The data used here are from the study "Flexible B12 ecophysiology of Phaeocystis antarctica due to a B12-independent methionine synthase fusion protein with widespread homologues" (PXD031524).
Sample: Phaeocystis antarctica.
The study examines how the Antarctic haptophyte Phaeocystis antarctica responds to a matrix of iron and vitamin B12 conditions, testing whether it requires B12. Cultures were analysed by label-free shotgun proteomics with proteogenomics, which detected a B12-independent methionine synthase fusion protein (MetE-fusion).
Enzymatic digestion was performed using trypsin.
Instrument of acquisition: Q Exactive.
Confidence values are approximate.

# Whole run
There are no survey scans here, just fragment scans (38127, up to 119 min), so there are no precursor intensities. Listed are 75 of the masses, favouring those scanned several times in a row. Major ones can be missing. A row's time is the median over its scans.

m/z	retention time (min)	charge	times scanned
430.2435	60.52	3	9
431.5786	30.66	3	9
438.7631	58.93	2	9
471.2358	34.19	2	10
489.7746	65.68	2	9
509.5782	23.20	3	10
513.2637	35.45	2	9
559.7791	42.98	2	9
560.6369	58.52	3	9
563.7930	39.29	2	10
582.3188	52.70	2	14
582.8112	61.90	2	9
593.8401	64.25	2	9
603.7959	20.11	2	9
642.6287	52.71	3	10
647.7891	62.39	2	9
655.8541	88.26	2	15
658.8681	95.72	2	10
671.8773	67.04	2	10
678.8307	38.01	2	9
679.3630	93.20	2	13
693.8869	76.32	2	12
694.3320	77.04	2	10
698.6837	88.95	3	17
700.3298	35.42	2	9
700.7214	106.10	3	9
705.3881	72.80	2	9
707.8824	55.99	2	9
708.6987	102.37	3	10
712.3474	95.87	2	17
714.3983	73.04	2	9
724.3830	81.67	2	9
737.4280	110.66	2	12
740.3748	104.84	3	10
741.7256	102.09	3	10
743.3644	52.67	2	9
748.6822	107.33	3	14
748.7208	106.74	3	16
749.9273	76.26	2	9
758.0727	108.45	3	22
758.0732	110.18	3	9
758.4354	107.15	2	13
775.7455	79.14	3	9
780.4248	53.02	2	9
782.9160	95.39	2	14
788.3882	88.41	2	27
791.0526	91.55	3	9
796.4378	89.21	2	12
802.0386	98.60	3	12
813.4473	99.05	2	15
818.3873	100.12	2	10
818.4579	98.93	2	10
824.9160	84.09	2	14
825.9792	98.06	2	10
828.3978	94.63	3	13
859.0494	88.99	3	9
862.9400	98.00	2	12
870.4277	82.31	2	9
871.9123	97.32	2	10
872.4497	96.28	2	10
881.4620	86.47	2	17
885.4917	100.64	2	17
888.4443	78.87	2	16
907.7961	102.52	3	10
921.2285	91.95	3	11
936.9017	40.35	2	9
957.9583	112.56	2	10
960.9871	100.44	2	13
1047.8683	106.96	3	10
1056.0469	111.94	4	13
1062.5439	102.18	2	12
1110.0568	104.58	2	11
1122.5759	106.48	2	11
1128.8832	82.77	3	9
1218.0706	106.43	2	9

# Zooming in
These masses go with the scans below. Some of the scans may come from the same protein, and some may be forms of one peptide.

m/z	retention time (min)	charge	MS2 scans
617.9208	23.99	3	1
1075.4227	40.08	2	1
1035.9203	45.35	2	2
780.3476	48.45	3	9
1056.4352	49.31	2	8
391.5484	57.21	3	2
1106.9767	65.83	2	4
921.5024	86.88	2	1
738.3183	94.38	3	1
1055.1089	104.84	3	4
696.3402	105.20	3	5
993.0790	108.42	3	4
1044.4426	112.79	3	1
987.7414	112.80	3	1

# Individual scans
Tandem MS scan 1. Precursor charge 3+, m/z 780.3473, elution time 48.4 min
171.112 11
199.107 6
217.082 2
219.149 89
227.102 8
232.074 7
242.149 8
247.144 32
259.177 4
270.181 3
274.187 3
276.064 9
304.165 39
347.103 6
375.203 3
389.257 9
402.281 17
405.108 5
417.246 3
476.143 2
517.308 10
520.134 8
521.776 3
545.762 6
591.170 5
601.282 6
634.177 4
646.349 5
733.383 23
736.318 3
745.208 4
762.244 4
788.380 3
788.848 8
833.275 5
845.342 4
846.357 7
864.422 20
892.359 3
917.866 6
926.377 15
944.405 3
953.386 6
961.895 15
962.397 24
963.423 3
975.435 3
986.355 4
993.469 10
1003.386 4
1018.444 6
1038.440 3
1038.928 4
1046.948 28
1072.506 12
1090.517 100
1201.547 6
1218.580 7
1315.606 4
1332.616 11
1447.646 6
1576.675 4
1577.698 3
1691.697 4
Ion assignments:
* 402.28 = y3 +RVK
* 517.31 = y4 +D
* 646.35 = y5 +E
* 733.38 = y6 +S
* 864.42 = y7 +M
* 993.47 = y8 +E
* 1090.52 = y9 +P
* 545.76 = y9^2+
* 1218.58 = y10 +Q
* 1332.62 = y11 +N
* 1447.65 = y12 +D
* 1576.68 = y13 +E
* 788.85 = y13^2+
* 846.36 = y14^2+ +D
* 926.38 = y15^2+ +C(cam)
* 961.90 = y16^2+ +A
* 1018.44 = y17^2+ +L
* 1046.95 = y18^2+ +G
* 247.14 = b2 +FV
* 304.17 = b3 +G
* 417.25 = b4 +L
* 1072.51 = y9-H2O
* 1201.55 = y10-NH3
* 601.28 = y10-NH3^2+
* 917.87 = y15-NH3^2+
* 953.39 = y16-NH3^2+
* 219.15 = a2
* 389.26 = a4
* 171.11 = int(GL)
* 199.11 = int(PE-CO)
* 217.08 = int(SE)
* 227.10 = int(PE)
* 232.07 = int(AC(cam))
* 242.15 = int(GLA)
* 270.18 = int(VGL)
* 276.06 = int(C(cam)D)
* 347.10 = int(AC(cam)D)
* 405.11 = int(C(cam)DE)
* 476.14 = int(AC(cam)DE)
* 520.13 = int(C(cam)DED)
* 962.40 = y16^2+ isotope
Call: FVGLAC(cam)DEDNQPEMSEDRVK (99%)
Protein: Flavodoxin-like domain-containing protein (PANT1444_LOCUS19329, A0A6T7TZC0)

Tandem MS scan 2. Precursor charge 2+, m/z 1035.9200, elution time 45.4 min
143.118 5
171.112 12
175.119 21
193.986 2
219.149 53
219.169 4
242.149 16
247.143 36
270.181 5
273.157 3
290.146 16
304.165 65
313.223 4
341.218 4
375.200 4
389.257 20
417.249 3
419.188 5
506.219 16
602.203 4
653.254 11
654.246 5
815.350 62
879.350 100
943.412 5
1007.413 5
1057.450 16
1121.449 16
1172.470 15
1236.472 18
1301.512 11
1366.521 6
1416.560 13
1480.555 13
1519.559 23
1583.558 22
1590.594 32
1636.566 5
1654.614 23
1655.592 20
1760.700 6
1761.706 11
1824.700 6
Compared with scan 1, the neutral mass is about 268.19 Da lighter. The peaks in common include scan 1's b2, b3 and b4.
Ion assignments:
* 175.12 = y1 +R
* 290.15 = y2 +D
* 419.19 = y3 +E
* 506.22 = y4 +S
* 653.25 = y5 +M(ox)
* 879.35 = y7 +PE
* 1007.41 = y8 +Q
* 1121.45 = y9 +N
* 1236.47 = y10 +D
* 1480.56 = y12 +DE
* 1583.56 = y13 +C
* 1824.70 = y16 +GLA
* 247.14 = b2 +FV
* 304.17 = b3 +G
* 417.25 = b4 +L
* 815.35 = y7-CH4SO
* 943.41 = y8-CH4SO
* 1057.45 = y9-CH4SO
* 1519.56 = y13-CH4SO
* 1590.59 = y14-CH4SO
* 1760.70 = y16-CH4SO
* 219.15 = a2
* 389.26 = a4
* 143.12 = int(GL-CO)
* 171.11 = int(GL)
* 242.15 = int(GLA)
* 270.18 = int(VGL)
* 341.22 = int(VGLA)
* 1761.71 = y16-CH4SO isotope
Call: FVGLACDEDNQPEM(ox)SEDR (99%)
Protein: Flavodoxin-like domain-containing protein (PANT1444_LOCUS19329, A0A6T7TZC0)

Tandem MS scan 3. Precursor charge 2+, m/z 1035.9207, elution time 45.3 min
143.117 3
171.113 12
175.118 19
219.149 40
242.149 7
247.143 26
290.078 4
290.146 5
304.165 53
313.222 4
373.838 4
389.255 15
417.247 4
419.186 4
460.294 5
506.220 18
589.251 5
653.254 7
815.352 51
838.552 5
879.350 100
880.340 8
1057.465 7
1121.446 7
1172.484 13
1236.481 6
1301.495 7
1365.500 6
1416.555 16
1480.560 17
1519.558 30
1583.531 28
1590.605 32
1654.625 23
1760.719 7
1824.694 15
Same precursor as scan 2 and at about the same time. Shared peaks include that scan's y4, y5, y7, y9, y10, y12, y13 and y16.
Ion assignments:
* 175.12 = y1 +R
* 290.15 = y2 +D
* 419.19 = y3 +E
* 506.22 = y4 +S
* 653.25 = y5 +M(ox)
* 879.35 = y7 +PE
* 1121.45 = y9 +NQ
* 1236.48 = y10 +D
* 1365.50 = y11 +E
* 1480.56 = y12 +D
* 1583.53 = y13 +C
* 1824.69 = y16 +GLA
* 247.14 = b2 +FV
* 304.17 = b3 +G
* 417.25 = b4 +L
* 815.35 = y7-CH4SO
* 1172.48 = y10-CH4SO
* 1416.56 = y12-CH4SO
* 1519.56 = y13-CH4SO
* 219.15 = a2
* 389.26 = a4
* 143.12 = int(GL-CO)
* 171.11 = int(GL)
* 242.15 = int(GLA)
* 290.08 = int(ACD)
Call: FVGLACDEDNQPEM(ox)SEDR (98%)
Protein: Flavodoxin-like domain-containing protein (PANT1444_LOCUS19329, A0A6T7TZC0)

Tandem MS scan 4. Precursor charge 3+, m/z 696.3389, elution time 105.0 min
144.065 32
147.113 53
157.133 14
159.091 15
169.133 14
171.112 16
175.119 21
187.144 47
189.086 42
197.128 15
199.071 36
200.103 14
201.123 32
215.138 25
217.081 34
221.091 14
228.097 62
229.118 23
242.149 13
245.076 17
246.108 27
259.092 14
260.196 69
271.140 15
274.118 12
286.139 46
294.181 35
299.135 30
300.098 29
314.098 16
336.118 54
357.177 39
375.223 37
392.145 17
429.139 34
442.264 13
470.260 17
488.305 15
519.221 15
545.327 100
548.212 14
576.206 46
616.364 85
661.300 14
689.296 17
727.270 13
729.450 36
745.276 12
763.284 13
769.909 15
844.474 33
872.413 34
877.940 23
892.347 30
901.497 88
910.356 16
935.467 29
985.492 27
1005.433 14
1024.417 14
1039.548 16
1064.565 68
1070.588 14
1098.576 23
Ion assignments:
* 147.11 = y1 +K
* 260.20 = y2 +L
* 375.22 = y3 +D
* 488.31 = y4 +L
* 545.33 = y5 +G
* 616.36 = y6 +A
* 729.45 = y7 +L
* 844.47 = y8 +D
* 901.50 = y9 +G
* 1064.57 = y10 +Y
* 246.11 = b3 +SGT
* 519.22 = b5 +AW(ox)
* 763.28 = b7 +DE
* 910.36 = b8 +F
* 228.10 = b3-H2O
* 299.14 = b4-H2O
* 745.28 = b7-H2O
* 892.35 = b8-H2O
* 1005.43 = b9-H2O
* 171.11 = int(GL)
* 201.12 = int(DL-CO)
* 217.08 = int(DE-CO)
* 221.09 = int(YG)
* 229.12 = int(DL)
* 242.15 = int(LAG)
* 245.08 = int(DE)
* 274.12 = int(AW(ox))
* 286.14 = int(GDL)
* 336.12 = int(YGD)
* 357.18 = int(GDLA)
* 392.15 = int(DEF)
* 159.09 = immonium W
Call: SGTAW(ox)DEFIYGDLAGLDLK (75%)
Protein: Flavodoxin-like domain-containing protein (PANT1444_LOCUS19329, A0A6T7TZC0), if the peptide is right

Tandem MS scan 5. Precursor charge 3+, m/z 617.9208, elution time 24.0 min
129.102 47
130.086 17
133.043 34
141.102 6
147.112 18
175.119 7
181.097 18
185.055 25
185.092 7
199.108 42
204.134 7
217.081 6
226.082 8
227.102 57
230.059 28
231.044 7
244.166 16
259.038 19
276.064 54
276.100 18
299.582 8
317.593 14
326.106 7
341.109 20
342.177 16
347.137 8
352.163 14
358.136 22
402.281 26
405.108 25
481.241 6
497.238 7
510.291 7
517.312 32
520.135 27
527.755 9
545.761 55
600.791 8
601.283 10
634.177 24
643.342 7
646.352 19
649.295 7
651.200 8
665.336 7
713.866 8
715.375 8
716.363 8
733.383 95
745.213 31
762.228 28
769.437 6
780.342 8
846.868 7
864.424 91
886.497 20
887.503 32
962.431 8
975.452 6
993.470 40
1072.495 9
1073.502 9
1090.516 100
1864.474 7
Compared with scan 1, the neutral mass is about 487.28 Da lighter. The peaks in common include that scan's y3, y4, y5, y6, y7, y8, y9 and y9^2+.
Ion assignments:
* 147.11 = y1 +K
* 402.28 = y3 +RV
* 517.31 = y4 +D
* 646.35 = y5 +E
* 733.38 = y6 +S
* 864.42 = y7 +M
* 993.47 = y8 +E
* 497.24 = y8^2+
* 1090.52 = y9 +P
* 545.76 = y9^2+
* 276.06 = b2 +C(cam)D
* 405.11 = b3 +E
* 520.14 = b4 +D
* 634.18 = b5 +N
* 762.23 = b6 +Q
* 129.10 = y1-H2O
* 130.09 = y1-NH3
* 715.38 = y6-H2O
* 716.36 = y6-NH3
* 975.45 = y8-H2O
* 1072.50 = y9-H2O
* 1073.50 = y9-NH3
* 600.79 = y10-H2O^2+
* 601.28 = y10-NH3^2+
* 780.34 = y13-NH3^2+
* 745.21 = b6-NH3
* 133.04 = a1
* 199.11 = int(PE-CO)
* 217.08 = int(SE)
* 227.10 = int(PE)
* 358.14 = int(DNQ)
Call: C(cam)DEDNQPEMSEDRVK (99%)
Protein: Flavodoxin-like domain-containing protein (PANT1444_LOCUS19329, A0A6T7TZC0)

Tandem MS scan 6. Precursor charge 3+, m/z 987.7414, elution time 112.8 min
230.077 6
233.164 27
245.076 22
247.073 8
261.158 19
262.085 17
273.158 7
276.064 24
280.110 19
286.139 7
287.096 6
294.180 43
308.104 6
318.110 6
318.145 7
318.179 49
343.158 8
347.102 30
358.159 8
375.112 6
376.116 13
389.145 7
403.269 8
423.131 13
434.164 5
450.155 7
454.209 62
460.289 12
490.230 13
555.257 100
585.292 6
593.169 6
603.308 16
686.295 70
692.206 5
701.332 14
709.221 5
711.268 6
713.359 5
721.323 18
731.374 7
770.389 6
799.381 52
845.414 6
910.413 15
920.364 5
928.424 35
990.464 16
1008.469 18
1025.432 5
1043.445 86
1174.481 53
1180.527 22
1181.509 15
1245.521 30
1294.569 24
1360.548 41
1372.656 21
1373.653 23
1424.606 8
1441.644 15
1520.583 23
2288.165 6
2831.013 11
Ion assignments:
* 294.18 = y2 +FK
* 454.21 = y3 +C(cam)
* 555.26 = y4 +T
* 686.30 = y5 +M
* 799.38 = y6 +L
* 928.42 = y7 +E
* 1043.45 = y8 +D
* 1174.48 = y9 +M
* 1245.52 = y10 +A
* 1360.55 = y11 +D
* 1520.58 = y12 +C(cam)
* 261.16 = b2 +IF
* 318.18 = b3 +G
* 603.31 = b6 +LGD
* 731.37 = b7 +Q
* 845.41 = b9 +GG
* 1008.47 = b10 +Y
* 1180.53 = b12 +GD
* 1294.57 = b13 +N
* 1441.64 = b14 +F
* 910.41 = y7-H2O
* 1025.43 = y8-H2O
* 585.29 = b6-H2O
* 713.36 = b7-H2O
* 770.39 = b8-H2O
* 990.46 = b10-H2O
* 1424.61 = b14-NH3
* 233.16 = a2
* 230.08 = int(DN)
* 245.08 = int(DE)
* 247.07 = int(MD)
* 262.09 = int(TC(cam))
* 276.06 = int(C(cam)D)
* 280.11 = int(FC(cam)-CO)
* 286.14 = int(LGD)
* 287.10 = int(GDN)
* 308.10 = int(FC(cam))
* 318.11 = int(DAM)
* 343.16 = int(GLGD)
* 347.10 = int(C(cam)DA)
* 358.16 = int(DEL)
* 376.12 = int(MDE)
* 423.13 = int(FC(cam)D)
* 434.16 = int(GDNF)
Call: IFGLGDQGGYGDNFC(cam)DAMDELMTC(cam)FK (99%)
Protein: Flavodoxin-like domain-containing protein (PANT1444_LOCUS19329, A0A6T7TZC0)

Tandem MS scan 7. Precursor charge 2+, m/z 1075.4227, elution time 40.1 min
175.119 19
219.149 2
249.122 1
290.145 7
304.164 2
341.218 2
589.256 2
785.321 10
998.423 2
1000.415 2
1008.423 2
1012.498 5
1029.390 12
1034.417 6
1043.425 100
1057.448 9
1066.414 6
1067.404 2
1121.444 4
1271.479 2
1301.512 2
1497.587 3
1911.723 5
Ion assignments:
* 175.12 = y1 +R
* 290.15 = y2 +D
* 1121.44 = y9
* 304.16 = b3 +FVG
* 785.32 = b7
* 1029.39 = b9 +ED
* 1271.48 = b11 +NQ
* 1497.59 = b13 +PE
* 589.26 = y5-CH4SO
* 1057.45 = y9-CH4SO
* 1301.51 = y11-CH4SO
* 1911.72 = b17-CH4SO
* 219.15 = a2
* 1043.43 = prec-CH4SO^2+
* 1066.41 = prec-H2O^2+
* 341.22 = int(VGLA)
Call: FVGLAC(cam)DEDNQPEM(ox)SEDR, carrying a sodium ion in place of a proton (+21.982 Da) at an undetermined site (40%)
Protein: Flavodoxin-like domain-containing protein (PANT1444_LOCUS19329, A0A6T7TZC0), if the peptide is right

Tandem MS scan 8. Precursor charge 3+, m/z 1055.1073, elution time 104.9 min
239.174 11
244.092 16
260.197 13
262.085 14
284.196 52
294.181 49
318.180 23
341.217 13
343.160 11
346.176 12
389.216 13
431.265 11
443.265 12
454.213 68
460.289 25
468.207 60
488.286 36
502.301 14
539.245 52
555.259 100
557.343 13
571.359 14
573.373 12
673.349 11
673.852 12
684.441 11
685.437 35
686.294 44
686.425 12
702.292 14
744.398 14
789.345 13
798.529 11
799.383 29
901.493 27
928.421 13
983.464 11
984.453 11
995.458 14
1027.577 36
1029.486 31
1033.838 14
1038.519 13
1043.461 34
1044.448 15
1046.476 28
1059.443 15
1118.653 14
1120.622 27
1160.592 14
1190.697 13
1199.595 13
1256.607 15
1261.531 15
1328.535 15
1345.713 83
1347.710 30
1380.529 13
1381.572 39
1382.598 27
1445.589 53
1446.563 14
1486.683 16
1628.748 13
Compared with scan 6, this peptide measures about 202.10 Da heavier. The peaks in common include scan 6's y2, y3 and y4.
Ion assignments:
* 294.18 = y2 +FK
* 454.21 = y3 +C(cam)
* 555.26 = y4 +T
* 702.29 = y5 +M(ox)
* 1059.44 = y8 +DEL
* 284.20 = b3 +VAI
* 431.27 = b4 +F
* 488.29 = b5 +G
* 901.49 = b9
* 1160.59 = b12-H2O
* 460.29 = a5
* 318.18 = int(IFG)
* 343.16 = int(GLGD)
* 389.22 = int(AIFG)
Call: VAIFGLGDQGGYGDNFC(cam)DAM(ox)DELM(ox)TC(cam)FK (90%)
Protein: Flavodoxin-like domain-containing protein (PANT1444_LOCUS19329, A0A6T7TZC0)

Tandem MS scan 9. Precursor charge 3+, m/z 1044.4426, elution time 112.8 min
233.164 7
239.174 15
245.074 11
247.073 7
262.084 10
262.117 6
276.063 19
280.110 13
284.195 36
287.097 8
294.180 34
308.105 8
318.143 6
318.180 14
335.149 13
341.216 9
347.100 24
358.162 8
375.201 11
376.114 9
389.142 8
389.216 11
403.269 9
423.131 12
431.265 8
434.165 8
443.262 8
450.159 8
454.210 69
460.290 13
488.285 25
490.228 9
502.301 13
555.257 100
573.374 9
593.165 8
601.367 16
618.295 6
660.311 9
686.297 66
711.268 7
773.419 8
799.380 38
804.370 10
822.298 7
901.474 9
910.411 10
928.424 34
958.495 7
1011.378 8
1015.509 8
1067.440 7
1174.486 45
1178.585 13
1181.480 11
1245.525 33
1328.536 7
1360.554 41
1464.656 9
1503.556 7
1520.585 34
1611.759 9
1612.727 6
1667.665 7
Against scan 8, this peptide measures about 31.99 Da lighter. Recurring here: scan 8's b3, b4, b5, b9, y2, y3 and y4.
Ion assignments:
* 294.18 = y2 +FK
* 454.21 = y3 +C(cam)
* 555.26 = y4 +T
* 686.30 = y5 +M
* 799.38 = y6 +L
* 928.42 = y7 +E
* 1174.49 = y9 +MD
* 1245.53 = y10 +A
* 1360.55 = y11 +D
* 1520.59 = y12 +C(cam)
* 284.20 = b3 +VAI
* 431.27 = b4 +F
* 488.29 = b5 +G
* 601.37 = b6 +L
* 773.42 = b8 +GD
* 901.47 = b9 +Q
* 958.50 = b10 +G
* 1015.51 = b11 +G
* 1178.59 = b12 +Y
* 910.41 = y7-H2O
* 1503.56 = y12-NH3
* 403.27 = a4
* 460.29 = a5
* 573.37 = a6
* 245.07 = int(DE)
* 247.07 = int(MD)
* 262.08 = int(TC(cam))
* 262.12 = int(NF)
* 276.06 = int(C(cam)D)
* 280.11 = int(FC(cam)-CO)
* 287.10 = int(GDN)
* 308.11 = int(FC(cam))
* 318.18 = int(IFG)
* 347.10 = int(C(cam)DA)
* 358.16 = int(DEL)
* 375.20 = int(FGLG)
* 376.11 = int(MDE)
* 389.22 = int(AIFG)
* 423.13 = int(FC(cam)D)
* 434.17 = int(GDNF)
* 450.16 = int(YGDN)
Call: VAIFGLGDQGGYGDNFC(cam)DAMDELMTC(cam)FK (99%)
Protein: Flavodoxin-like domain-containing protein (PANT1444_LOCUS19329, A0A6T7TZC0)

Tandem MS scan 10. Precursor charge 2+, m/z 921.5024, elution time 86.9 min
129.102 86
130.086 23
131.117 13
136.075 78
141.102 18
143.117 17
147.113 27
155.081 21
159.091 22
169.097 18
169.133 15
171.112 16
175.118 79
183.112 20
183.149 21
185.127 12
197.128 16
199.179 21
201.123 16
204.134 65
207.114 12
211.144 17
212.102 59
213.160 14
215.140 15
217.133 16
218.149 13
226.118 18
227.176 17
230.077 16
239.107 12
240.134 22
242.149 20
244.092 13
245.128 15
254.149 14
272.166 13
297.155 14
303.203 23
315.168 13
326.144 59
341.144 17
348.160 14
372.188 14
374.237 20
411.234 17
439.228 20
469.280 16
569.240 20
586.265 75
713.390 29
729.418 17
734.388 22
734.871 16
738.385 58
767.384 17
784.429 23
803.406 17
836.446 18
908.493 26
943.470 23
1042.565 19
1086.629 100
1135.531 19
Ion assignments:
* 147.11 = y1 +K
* 204.13 = y2 +G
* 303.20 = y3 +V
* 374.24 = y4 +A
* 729.42 = y7 +QQV
* 1086.63 = y10 +PFI
* 836.45 = y15^2+
* 171.11 = b2 +GI
* 129.10 = y1-H2O
* 130.09 = y1-NH3
* 143.12 = a2
Call: GIPNNLM(ox)PFIQQVAVGK (90%)
Protein: UDP-glucose 4-epimerase (PANT1444_LOCUS18969, A0A7S0I0G1)

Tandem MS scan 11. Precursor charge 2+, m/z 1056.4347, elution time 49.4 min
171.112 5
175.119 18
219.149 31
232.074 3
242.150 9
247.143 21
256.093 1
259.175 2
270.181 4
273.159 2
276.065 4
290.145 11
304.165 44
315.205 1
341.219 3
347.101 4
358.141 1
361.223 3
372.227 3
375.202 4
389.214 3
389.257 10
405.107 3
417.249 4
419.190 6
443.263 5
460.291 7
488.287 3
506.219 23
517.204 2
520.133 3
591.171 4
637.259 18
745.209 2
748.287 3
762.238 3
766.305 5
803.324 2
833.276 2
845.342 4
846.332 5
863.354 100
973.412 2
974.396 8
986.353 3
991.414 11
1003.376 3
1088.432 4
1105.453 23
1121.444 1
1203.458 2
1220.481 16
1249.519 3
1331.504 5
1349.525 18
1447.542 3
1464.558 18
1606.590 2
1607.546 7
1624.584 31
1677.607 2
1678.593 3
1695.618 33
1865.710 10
Compared with scan 3, this peptide measures about 41.03 Da heavier. The peaks in common include that scan's b2, b3, b4, y1, y2, y3 and y4. Shifted by that mass: scan 3's y13 to 1624.58, y16 to 1865.71.
Ion assignments:
* 175.12 = y1 +R
* 290.15 = y2 +D
* 419.19 = y3 +E
* 506.22 = y4 +S
* 637.26 = y5 +M
* 766.31 = y6 +E
* 863.35 = y7 +P
* 991.41 = y8 +Q
* 1105.45 = y9 +N
* 1220.48 = y10 +D
* 1349.53 = y11 +E
* 1464.56 = y12 +D
* 1624.58 = y13 +C(cam)
* 1695.62 = y14 +A
* 1865.71 = y16 +GL
* 247.14 = b2 +FV
* 304.17 = b3 +G
* 417.25 = b4 +L
* 488.29 = b5 +A
* 1249.52 = b11
* 748.29 = y6-H2O
* 845.34 = y7-H2O
* 846.33 = y7-NH3
* 1088.43 = y9-NH3
* 1203.46 = y10-NH3
* 1331.50 = y11-H2O
* 1607.55 = y13-NH3
* 1677.61 = y14-H2O
* 1678.59 = y14-NH3
* 219.15 = a2
* 460.29 = a5
* 171.11 = int(GL)
* 232.07 = int(AC(cam))
* 242.15 = int(GLA)
* 270.18 = int(VGL)
* 276.07 = int(C(cam)D)
* 341.22 = int(VGLA)
* 347.10 = int(AC(cam)D)
* 358.14 = int(PEM)
* 405.11 = int(C(cam)DE)
* 520.13 = int(C(cam)DED)
Call: FVGLAC(cam)DEDNQPEMSEDR (99%)
Protein: Flavodoxin-like domain-containing protein (PANT1444_LOCUS19329, A0A6T7TZC0)

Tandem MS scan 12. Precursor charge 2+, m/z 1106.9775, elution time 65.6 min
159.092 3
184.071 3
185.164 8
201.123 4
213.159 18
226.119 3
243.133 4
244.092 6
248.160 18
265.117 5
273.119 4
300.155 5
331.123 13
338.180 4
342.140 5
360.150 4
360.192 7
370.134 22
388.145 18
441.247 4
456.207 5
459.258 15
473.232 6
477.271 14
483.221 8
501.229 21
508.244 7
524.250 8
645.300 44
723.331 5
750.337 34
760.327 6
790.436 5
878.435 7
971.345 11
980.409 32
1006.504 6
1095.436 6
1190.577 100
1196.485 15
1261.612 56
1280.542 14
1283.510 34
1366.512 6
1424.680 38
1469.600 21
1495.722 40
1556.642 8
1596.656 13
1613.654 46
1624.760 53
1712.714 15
Ion assignments:
* 248.16 = y2 +SK(me)
* 508.24 = y4 +ME
* 645.30 = y5 +H
* 760.33 = y6 +D
* 980.41 = y8 +GY
* 1095.44 = y9 +D
* 1196.49 = y10 +T
* 1283.51 = y11 +S
* 1469.60 = y12 +W
* 1556.64 = y13 +S
* 1613.65 = y14 +G
* 1712.71 = y15 +V
* 273.12 = b4
* 388.15 = b5 +D
* 501.23 = b6 +I
* 184.07 = b3-H2O
* 370.13 = b5-H2O
* 483.22 = b6-H2O
* 360.15 = a5
* 473.23 = a6
* 185.16 = int(IV-CO)
* 213.16 = int(IV)
* 244.09 = int(GAD)
* 300.16 = int(ADI)
* 331.12 = int(SGAD)
* 159.09 = immonium W
Call: GSGADIVGSWSTDGYDHMESK(me) (70%); else GSGADIVGSWSTDGYDHME(me)SK (10%)
Positional isomers that this scan does not fully resolve.
Protein: Flavodoxin-like domain-containing protein (PANT1444_LOCUS19329, A0A6T7TZC0), if the peptide is right

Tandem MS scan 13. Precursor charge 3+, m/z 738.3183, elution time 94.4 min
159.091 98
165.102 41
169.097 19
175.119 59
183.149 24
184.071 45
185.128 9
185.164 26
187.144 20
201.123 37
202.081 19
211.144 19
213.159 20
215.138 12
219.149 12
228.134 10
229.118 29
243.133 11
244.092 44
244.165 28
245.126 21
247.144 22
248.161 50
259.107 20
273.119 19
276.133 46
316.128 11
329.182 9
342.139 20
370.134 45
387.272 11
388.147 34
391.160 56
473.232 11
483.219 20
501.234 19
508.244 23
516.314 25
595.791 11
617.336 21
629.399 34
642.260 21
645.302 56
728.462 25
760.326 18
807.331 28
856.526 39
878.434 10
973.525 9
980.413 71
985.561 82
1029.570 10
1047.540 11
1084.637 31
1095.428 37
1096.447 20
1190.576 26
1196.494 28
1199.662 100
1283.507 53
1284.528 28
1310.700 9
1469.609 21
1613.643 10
Ion assignments:
* 248.16 = y2 +SK(me)
* 508.24 = y4 +ME
* 645.30 = y5 +H
* 760.33 = y6 +D
* 980.41 = y8 +GY
* 1095.43 = y9 +D
* 1196.49 = y10 +T
* 1283.51 = y11 +S
* 642.26 = y11^2+
* 1469.61 = y12 +W
* 1613.64 = y14 +GS
* 807.33 = y14^2+
* 202.08 = b3 +GSG
* 273.12 = b4 +A
* 388.15 = b5 +D
* 501.23 = b6 +I
* 184.07 = b3-H2O
* 370.13 = b5-H2O
* 483.22 = b6-H2O
* 245.13 = a4
* 473.23 = a6
* 244.09 = int(GAD)
* 159.09 = immonium W
Call: GSGADIVGSWSTDGYDHMESK(me) (70%); else GSGADIVGSWSTDGYDHME(me)SK (10%)
Positional isomers that this scan does not fully resolve.
Protein: Flavodoxin-like domain-containing protein (PANT1444_LOCUS19329, A0A6T7TZC0), if the peptide is right

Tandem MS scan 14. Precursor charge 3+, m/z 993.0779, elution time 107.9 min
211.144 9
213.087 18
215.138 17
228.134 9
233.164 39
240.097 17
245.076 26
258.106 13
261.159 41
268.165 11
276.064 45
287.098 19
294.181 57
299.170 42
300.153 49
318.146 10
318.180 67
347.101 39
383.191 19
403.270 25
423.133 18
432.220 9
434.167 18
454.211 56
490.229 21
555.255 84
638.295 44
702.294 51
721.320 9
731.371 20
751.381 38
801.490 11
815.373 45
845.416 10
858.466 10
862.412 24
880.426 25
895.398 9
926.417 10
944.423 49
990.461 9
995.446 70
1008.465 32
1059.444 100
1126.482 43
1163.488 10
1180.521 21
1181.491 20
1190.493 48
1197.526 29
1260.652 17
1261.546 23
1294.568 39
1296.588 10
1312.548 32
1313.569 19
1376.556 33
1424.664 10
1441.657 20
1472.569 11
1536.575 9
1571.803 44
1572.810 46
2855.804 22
Compared with scan 6, the neutral mass is about 16.01 Da heavier. The peaks in common include scan 6's b9, b10, b12, b13, b14, y2, y3 and y4. Moved by the same mass: scan 6's y5 to 702.29, y6 to 815.37, y7 to 944.42, y8 to 1059.44, y9 to 1190.49.
Ion assignments:
* 294.18 = y2 +FK
* 454.21 = y3 +C(cam)
* 555.26 = y4 +T
* 702.29 = y5 +M(ox)
* 815.37 = y6 +L
* 944.42 = y7 +E
* 1059.44 = y8 +D
* 1190.49 = y9 +M
* 1261.55 = y10 +A
* 1376.56 = y11 +D
* 1536.58 = y12 +C(cam)
* 261.16 = b2 +IF
* 318.18 = b3 +G
* 731.37 = b7
* 845.42 = b9 +GG
* 1008.47 = b10 +Y
* 1180.52 = b12 +GD
* 1294.57 = b13 +N
* 1441.66 = b14 +F
* 638.30 = y5-CH4SO
* 751.38 = y6-CH4SO
* 880.43 = y7-CH4SO
* 926.42 = y7-H2O
* 995.45 = y8-CH4SO
* 1126.48 = y9-CH4SO
* 1197.53 = y10-CH4SO
* 1312.55 = y11-CH4SO
* 990.46 = b10-H2O
* 1163.49 = b12-NH3
* 233.16 = a2
* 228.13 = int(GLG)
* 245.08 = int(DE)
* 276.06 = int(C(cam)D)
* 287.10 = int(GDN)
* 347.10 = int(C(cam)DA)
* 423.13 = int(FC(cam)D)
* 434.17 = int(GDNF)
Call: IFGLGDQGGYGDNFC(cam)DAMDELM(ox)TC(cam)FK (99%)
Protein: Flavodoxin-like domain-containing protein (PANT1444_LOCUS19329, A0A6T7TZC0)

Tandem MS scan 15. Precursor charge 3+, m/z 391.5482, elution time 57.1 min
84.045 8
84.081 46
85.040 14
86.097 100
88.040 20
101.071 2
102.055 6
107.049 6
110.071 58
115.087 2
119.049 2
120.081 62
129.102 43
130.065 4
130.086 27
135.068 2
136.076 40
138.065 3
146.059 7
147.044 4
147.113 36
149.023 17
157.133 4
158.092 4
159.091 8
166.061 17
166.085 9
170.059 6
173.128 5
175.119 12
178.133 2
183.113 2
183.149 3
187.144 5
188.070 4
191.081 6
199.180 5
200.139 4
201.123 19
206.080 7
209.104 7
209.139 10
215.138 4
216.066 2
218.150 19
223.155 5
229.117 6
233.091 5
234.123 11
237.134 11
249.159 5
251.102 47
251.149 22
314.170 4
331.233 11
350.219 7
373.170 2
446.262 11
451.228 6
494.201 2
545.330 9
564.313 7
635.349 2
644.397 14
Ion assignments:
* 147.11 = y1 +K
* 218.15 = y2 +A
* 331.23 = y3 +L
* 446.26 = y4 +D
* 545.33 = y5 +V
* 644.40 = y6 +V
* 129.10 = y1-H2O
* 130.09 = y1-NH3
* 200.14 = y2-H2O
* 201.12 = y2-NH3
* 88.04 = a1
* 251.10 = a2
* 209.14 = int(HV-CO)
* 223.16 = int(IH-CO)
* 229.12 = int(DL)
* 237.13 = int(HV)
* 251.15 = int(IH)
* 314.17 = int(VVD)
* 350.22 = int(IHV)
* 451.23 = int(HVVD)
* 84.08 = immonium K-NH3
* 86.10 = immonium L/I
* 110.07 = immonium H
* 136.08 = immonium Y
Call: DYIHVVDLAK (98%)
Protein: UDP-glucose 4-epimerase (PANT1444_LOCUS18969, A0A7S0I0G1)

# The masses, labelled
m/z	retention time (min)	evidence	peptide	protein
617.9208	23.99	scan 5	C(cam)DEDNQPEMSEDRVK	Flavodoxin-like domain-containing protein (A0A6T7TZC0)
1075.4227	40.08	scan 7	FVGLAC(cam)DEDNQPEM(ox)SEDR, carrying a sodium ion in place of a proton (+21.982 Da) at an undetermined site (only a guess)	Flavodoxin-like domain-containing protein (A0A6T7TZC0), if the peptide is right
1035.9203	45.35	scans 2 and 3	FVGLACDEDNQPEM(ox)SEDR	Flavodoxin-like domain-containing protein (A0A6T7TZC0)
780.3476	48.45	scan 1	FVGLAC(cam)DEDNQPEMSEDRVK	Flavodoxin-like domain-containing protein (A0A6T7TZC0)
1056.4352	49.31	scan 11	FVGLAC(cam)DEDNQPEMSEDR	Flavodoxin-like domain-containing protein (A0A6T7TZC0)
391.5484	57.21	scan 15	DYIHVVDLAK	UDP-glucose 4-epimerase (A0A7S0I0G1)
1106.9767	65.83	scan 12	GSGADIVGSWSTDGYDHMESK(me) (uncertain)	Flavodoxin-like domain-containing protein (A0A6T7TZC0), if the peptide is right
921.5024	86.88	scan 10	GIPNNLM(ox)PFIQQVAVGK	UDP-glucose 4-epimerase (A0A7S0I0G1)
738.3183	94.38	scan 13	GSGADIVGSWSTDGYDHMESK(me) (uncertain)	Flavodoxin-like domain-containing protein (A0A6T7TZC0), if the peptide is right
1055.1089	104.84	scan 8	VAIFGLGDQGGYGDNFC(cam)DAM(ox)DELM(ox)TC(cam)FK	Flavodoxin-like domain-containing protein (A0A6T7TZC0)
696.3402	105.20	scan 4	SGTAW(ox)DEFIYGDLAGLDLK (uncertain)	Flavodoxin-like domain-containing protein (A0A6T7TZC0), if the peptide is right
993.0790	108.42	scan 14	IFGLGDQGGYGDNFC(cam)DAMDELM(ox)TC(cam)FK	Flavodoxin-like domain-containing protein (A0A6T7TZC0)
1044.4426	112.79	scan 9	VAIFGLGDQGGYGDNFC(cam)DAMDELMTC(cam)FK	Flavodoxin-like domain-containing protein (A0A6T7TZC0)
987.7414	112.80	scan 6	IFGLGDQGGYGDNFC(cam)DAMDELMTC(cam)FK	Flavodoxin-like domain-containing protein (A0A6T7TZC0)

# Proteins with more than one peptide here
- Scans 1, 2, 3, 5, 6, 8, 9, 11 and 14: 5 peptides of Flavodoxin-like domain-containing protein (PANT1444_LOCUS19329, A0A6T7TZC0). These scans cover residues 117-144 and 172-191 of its 204 residues. Scans 4, 7, 12 and 13 may belong here too.
- Scans 10 and 15: 2 peptides of UDP-glucose 4-epimerase (PANT1444_LOCUS18969, A0A7S0I0G1). These scans cover residues 215-231 and 252-261 of its 360 residues.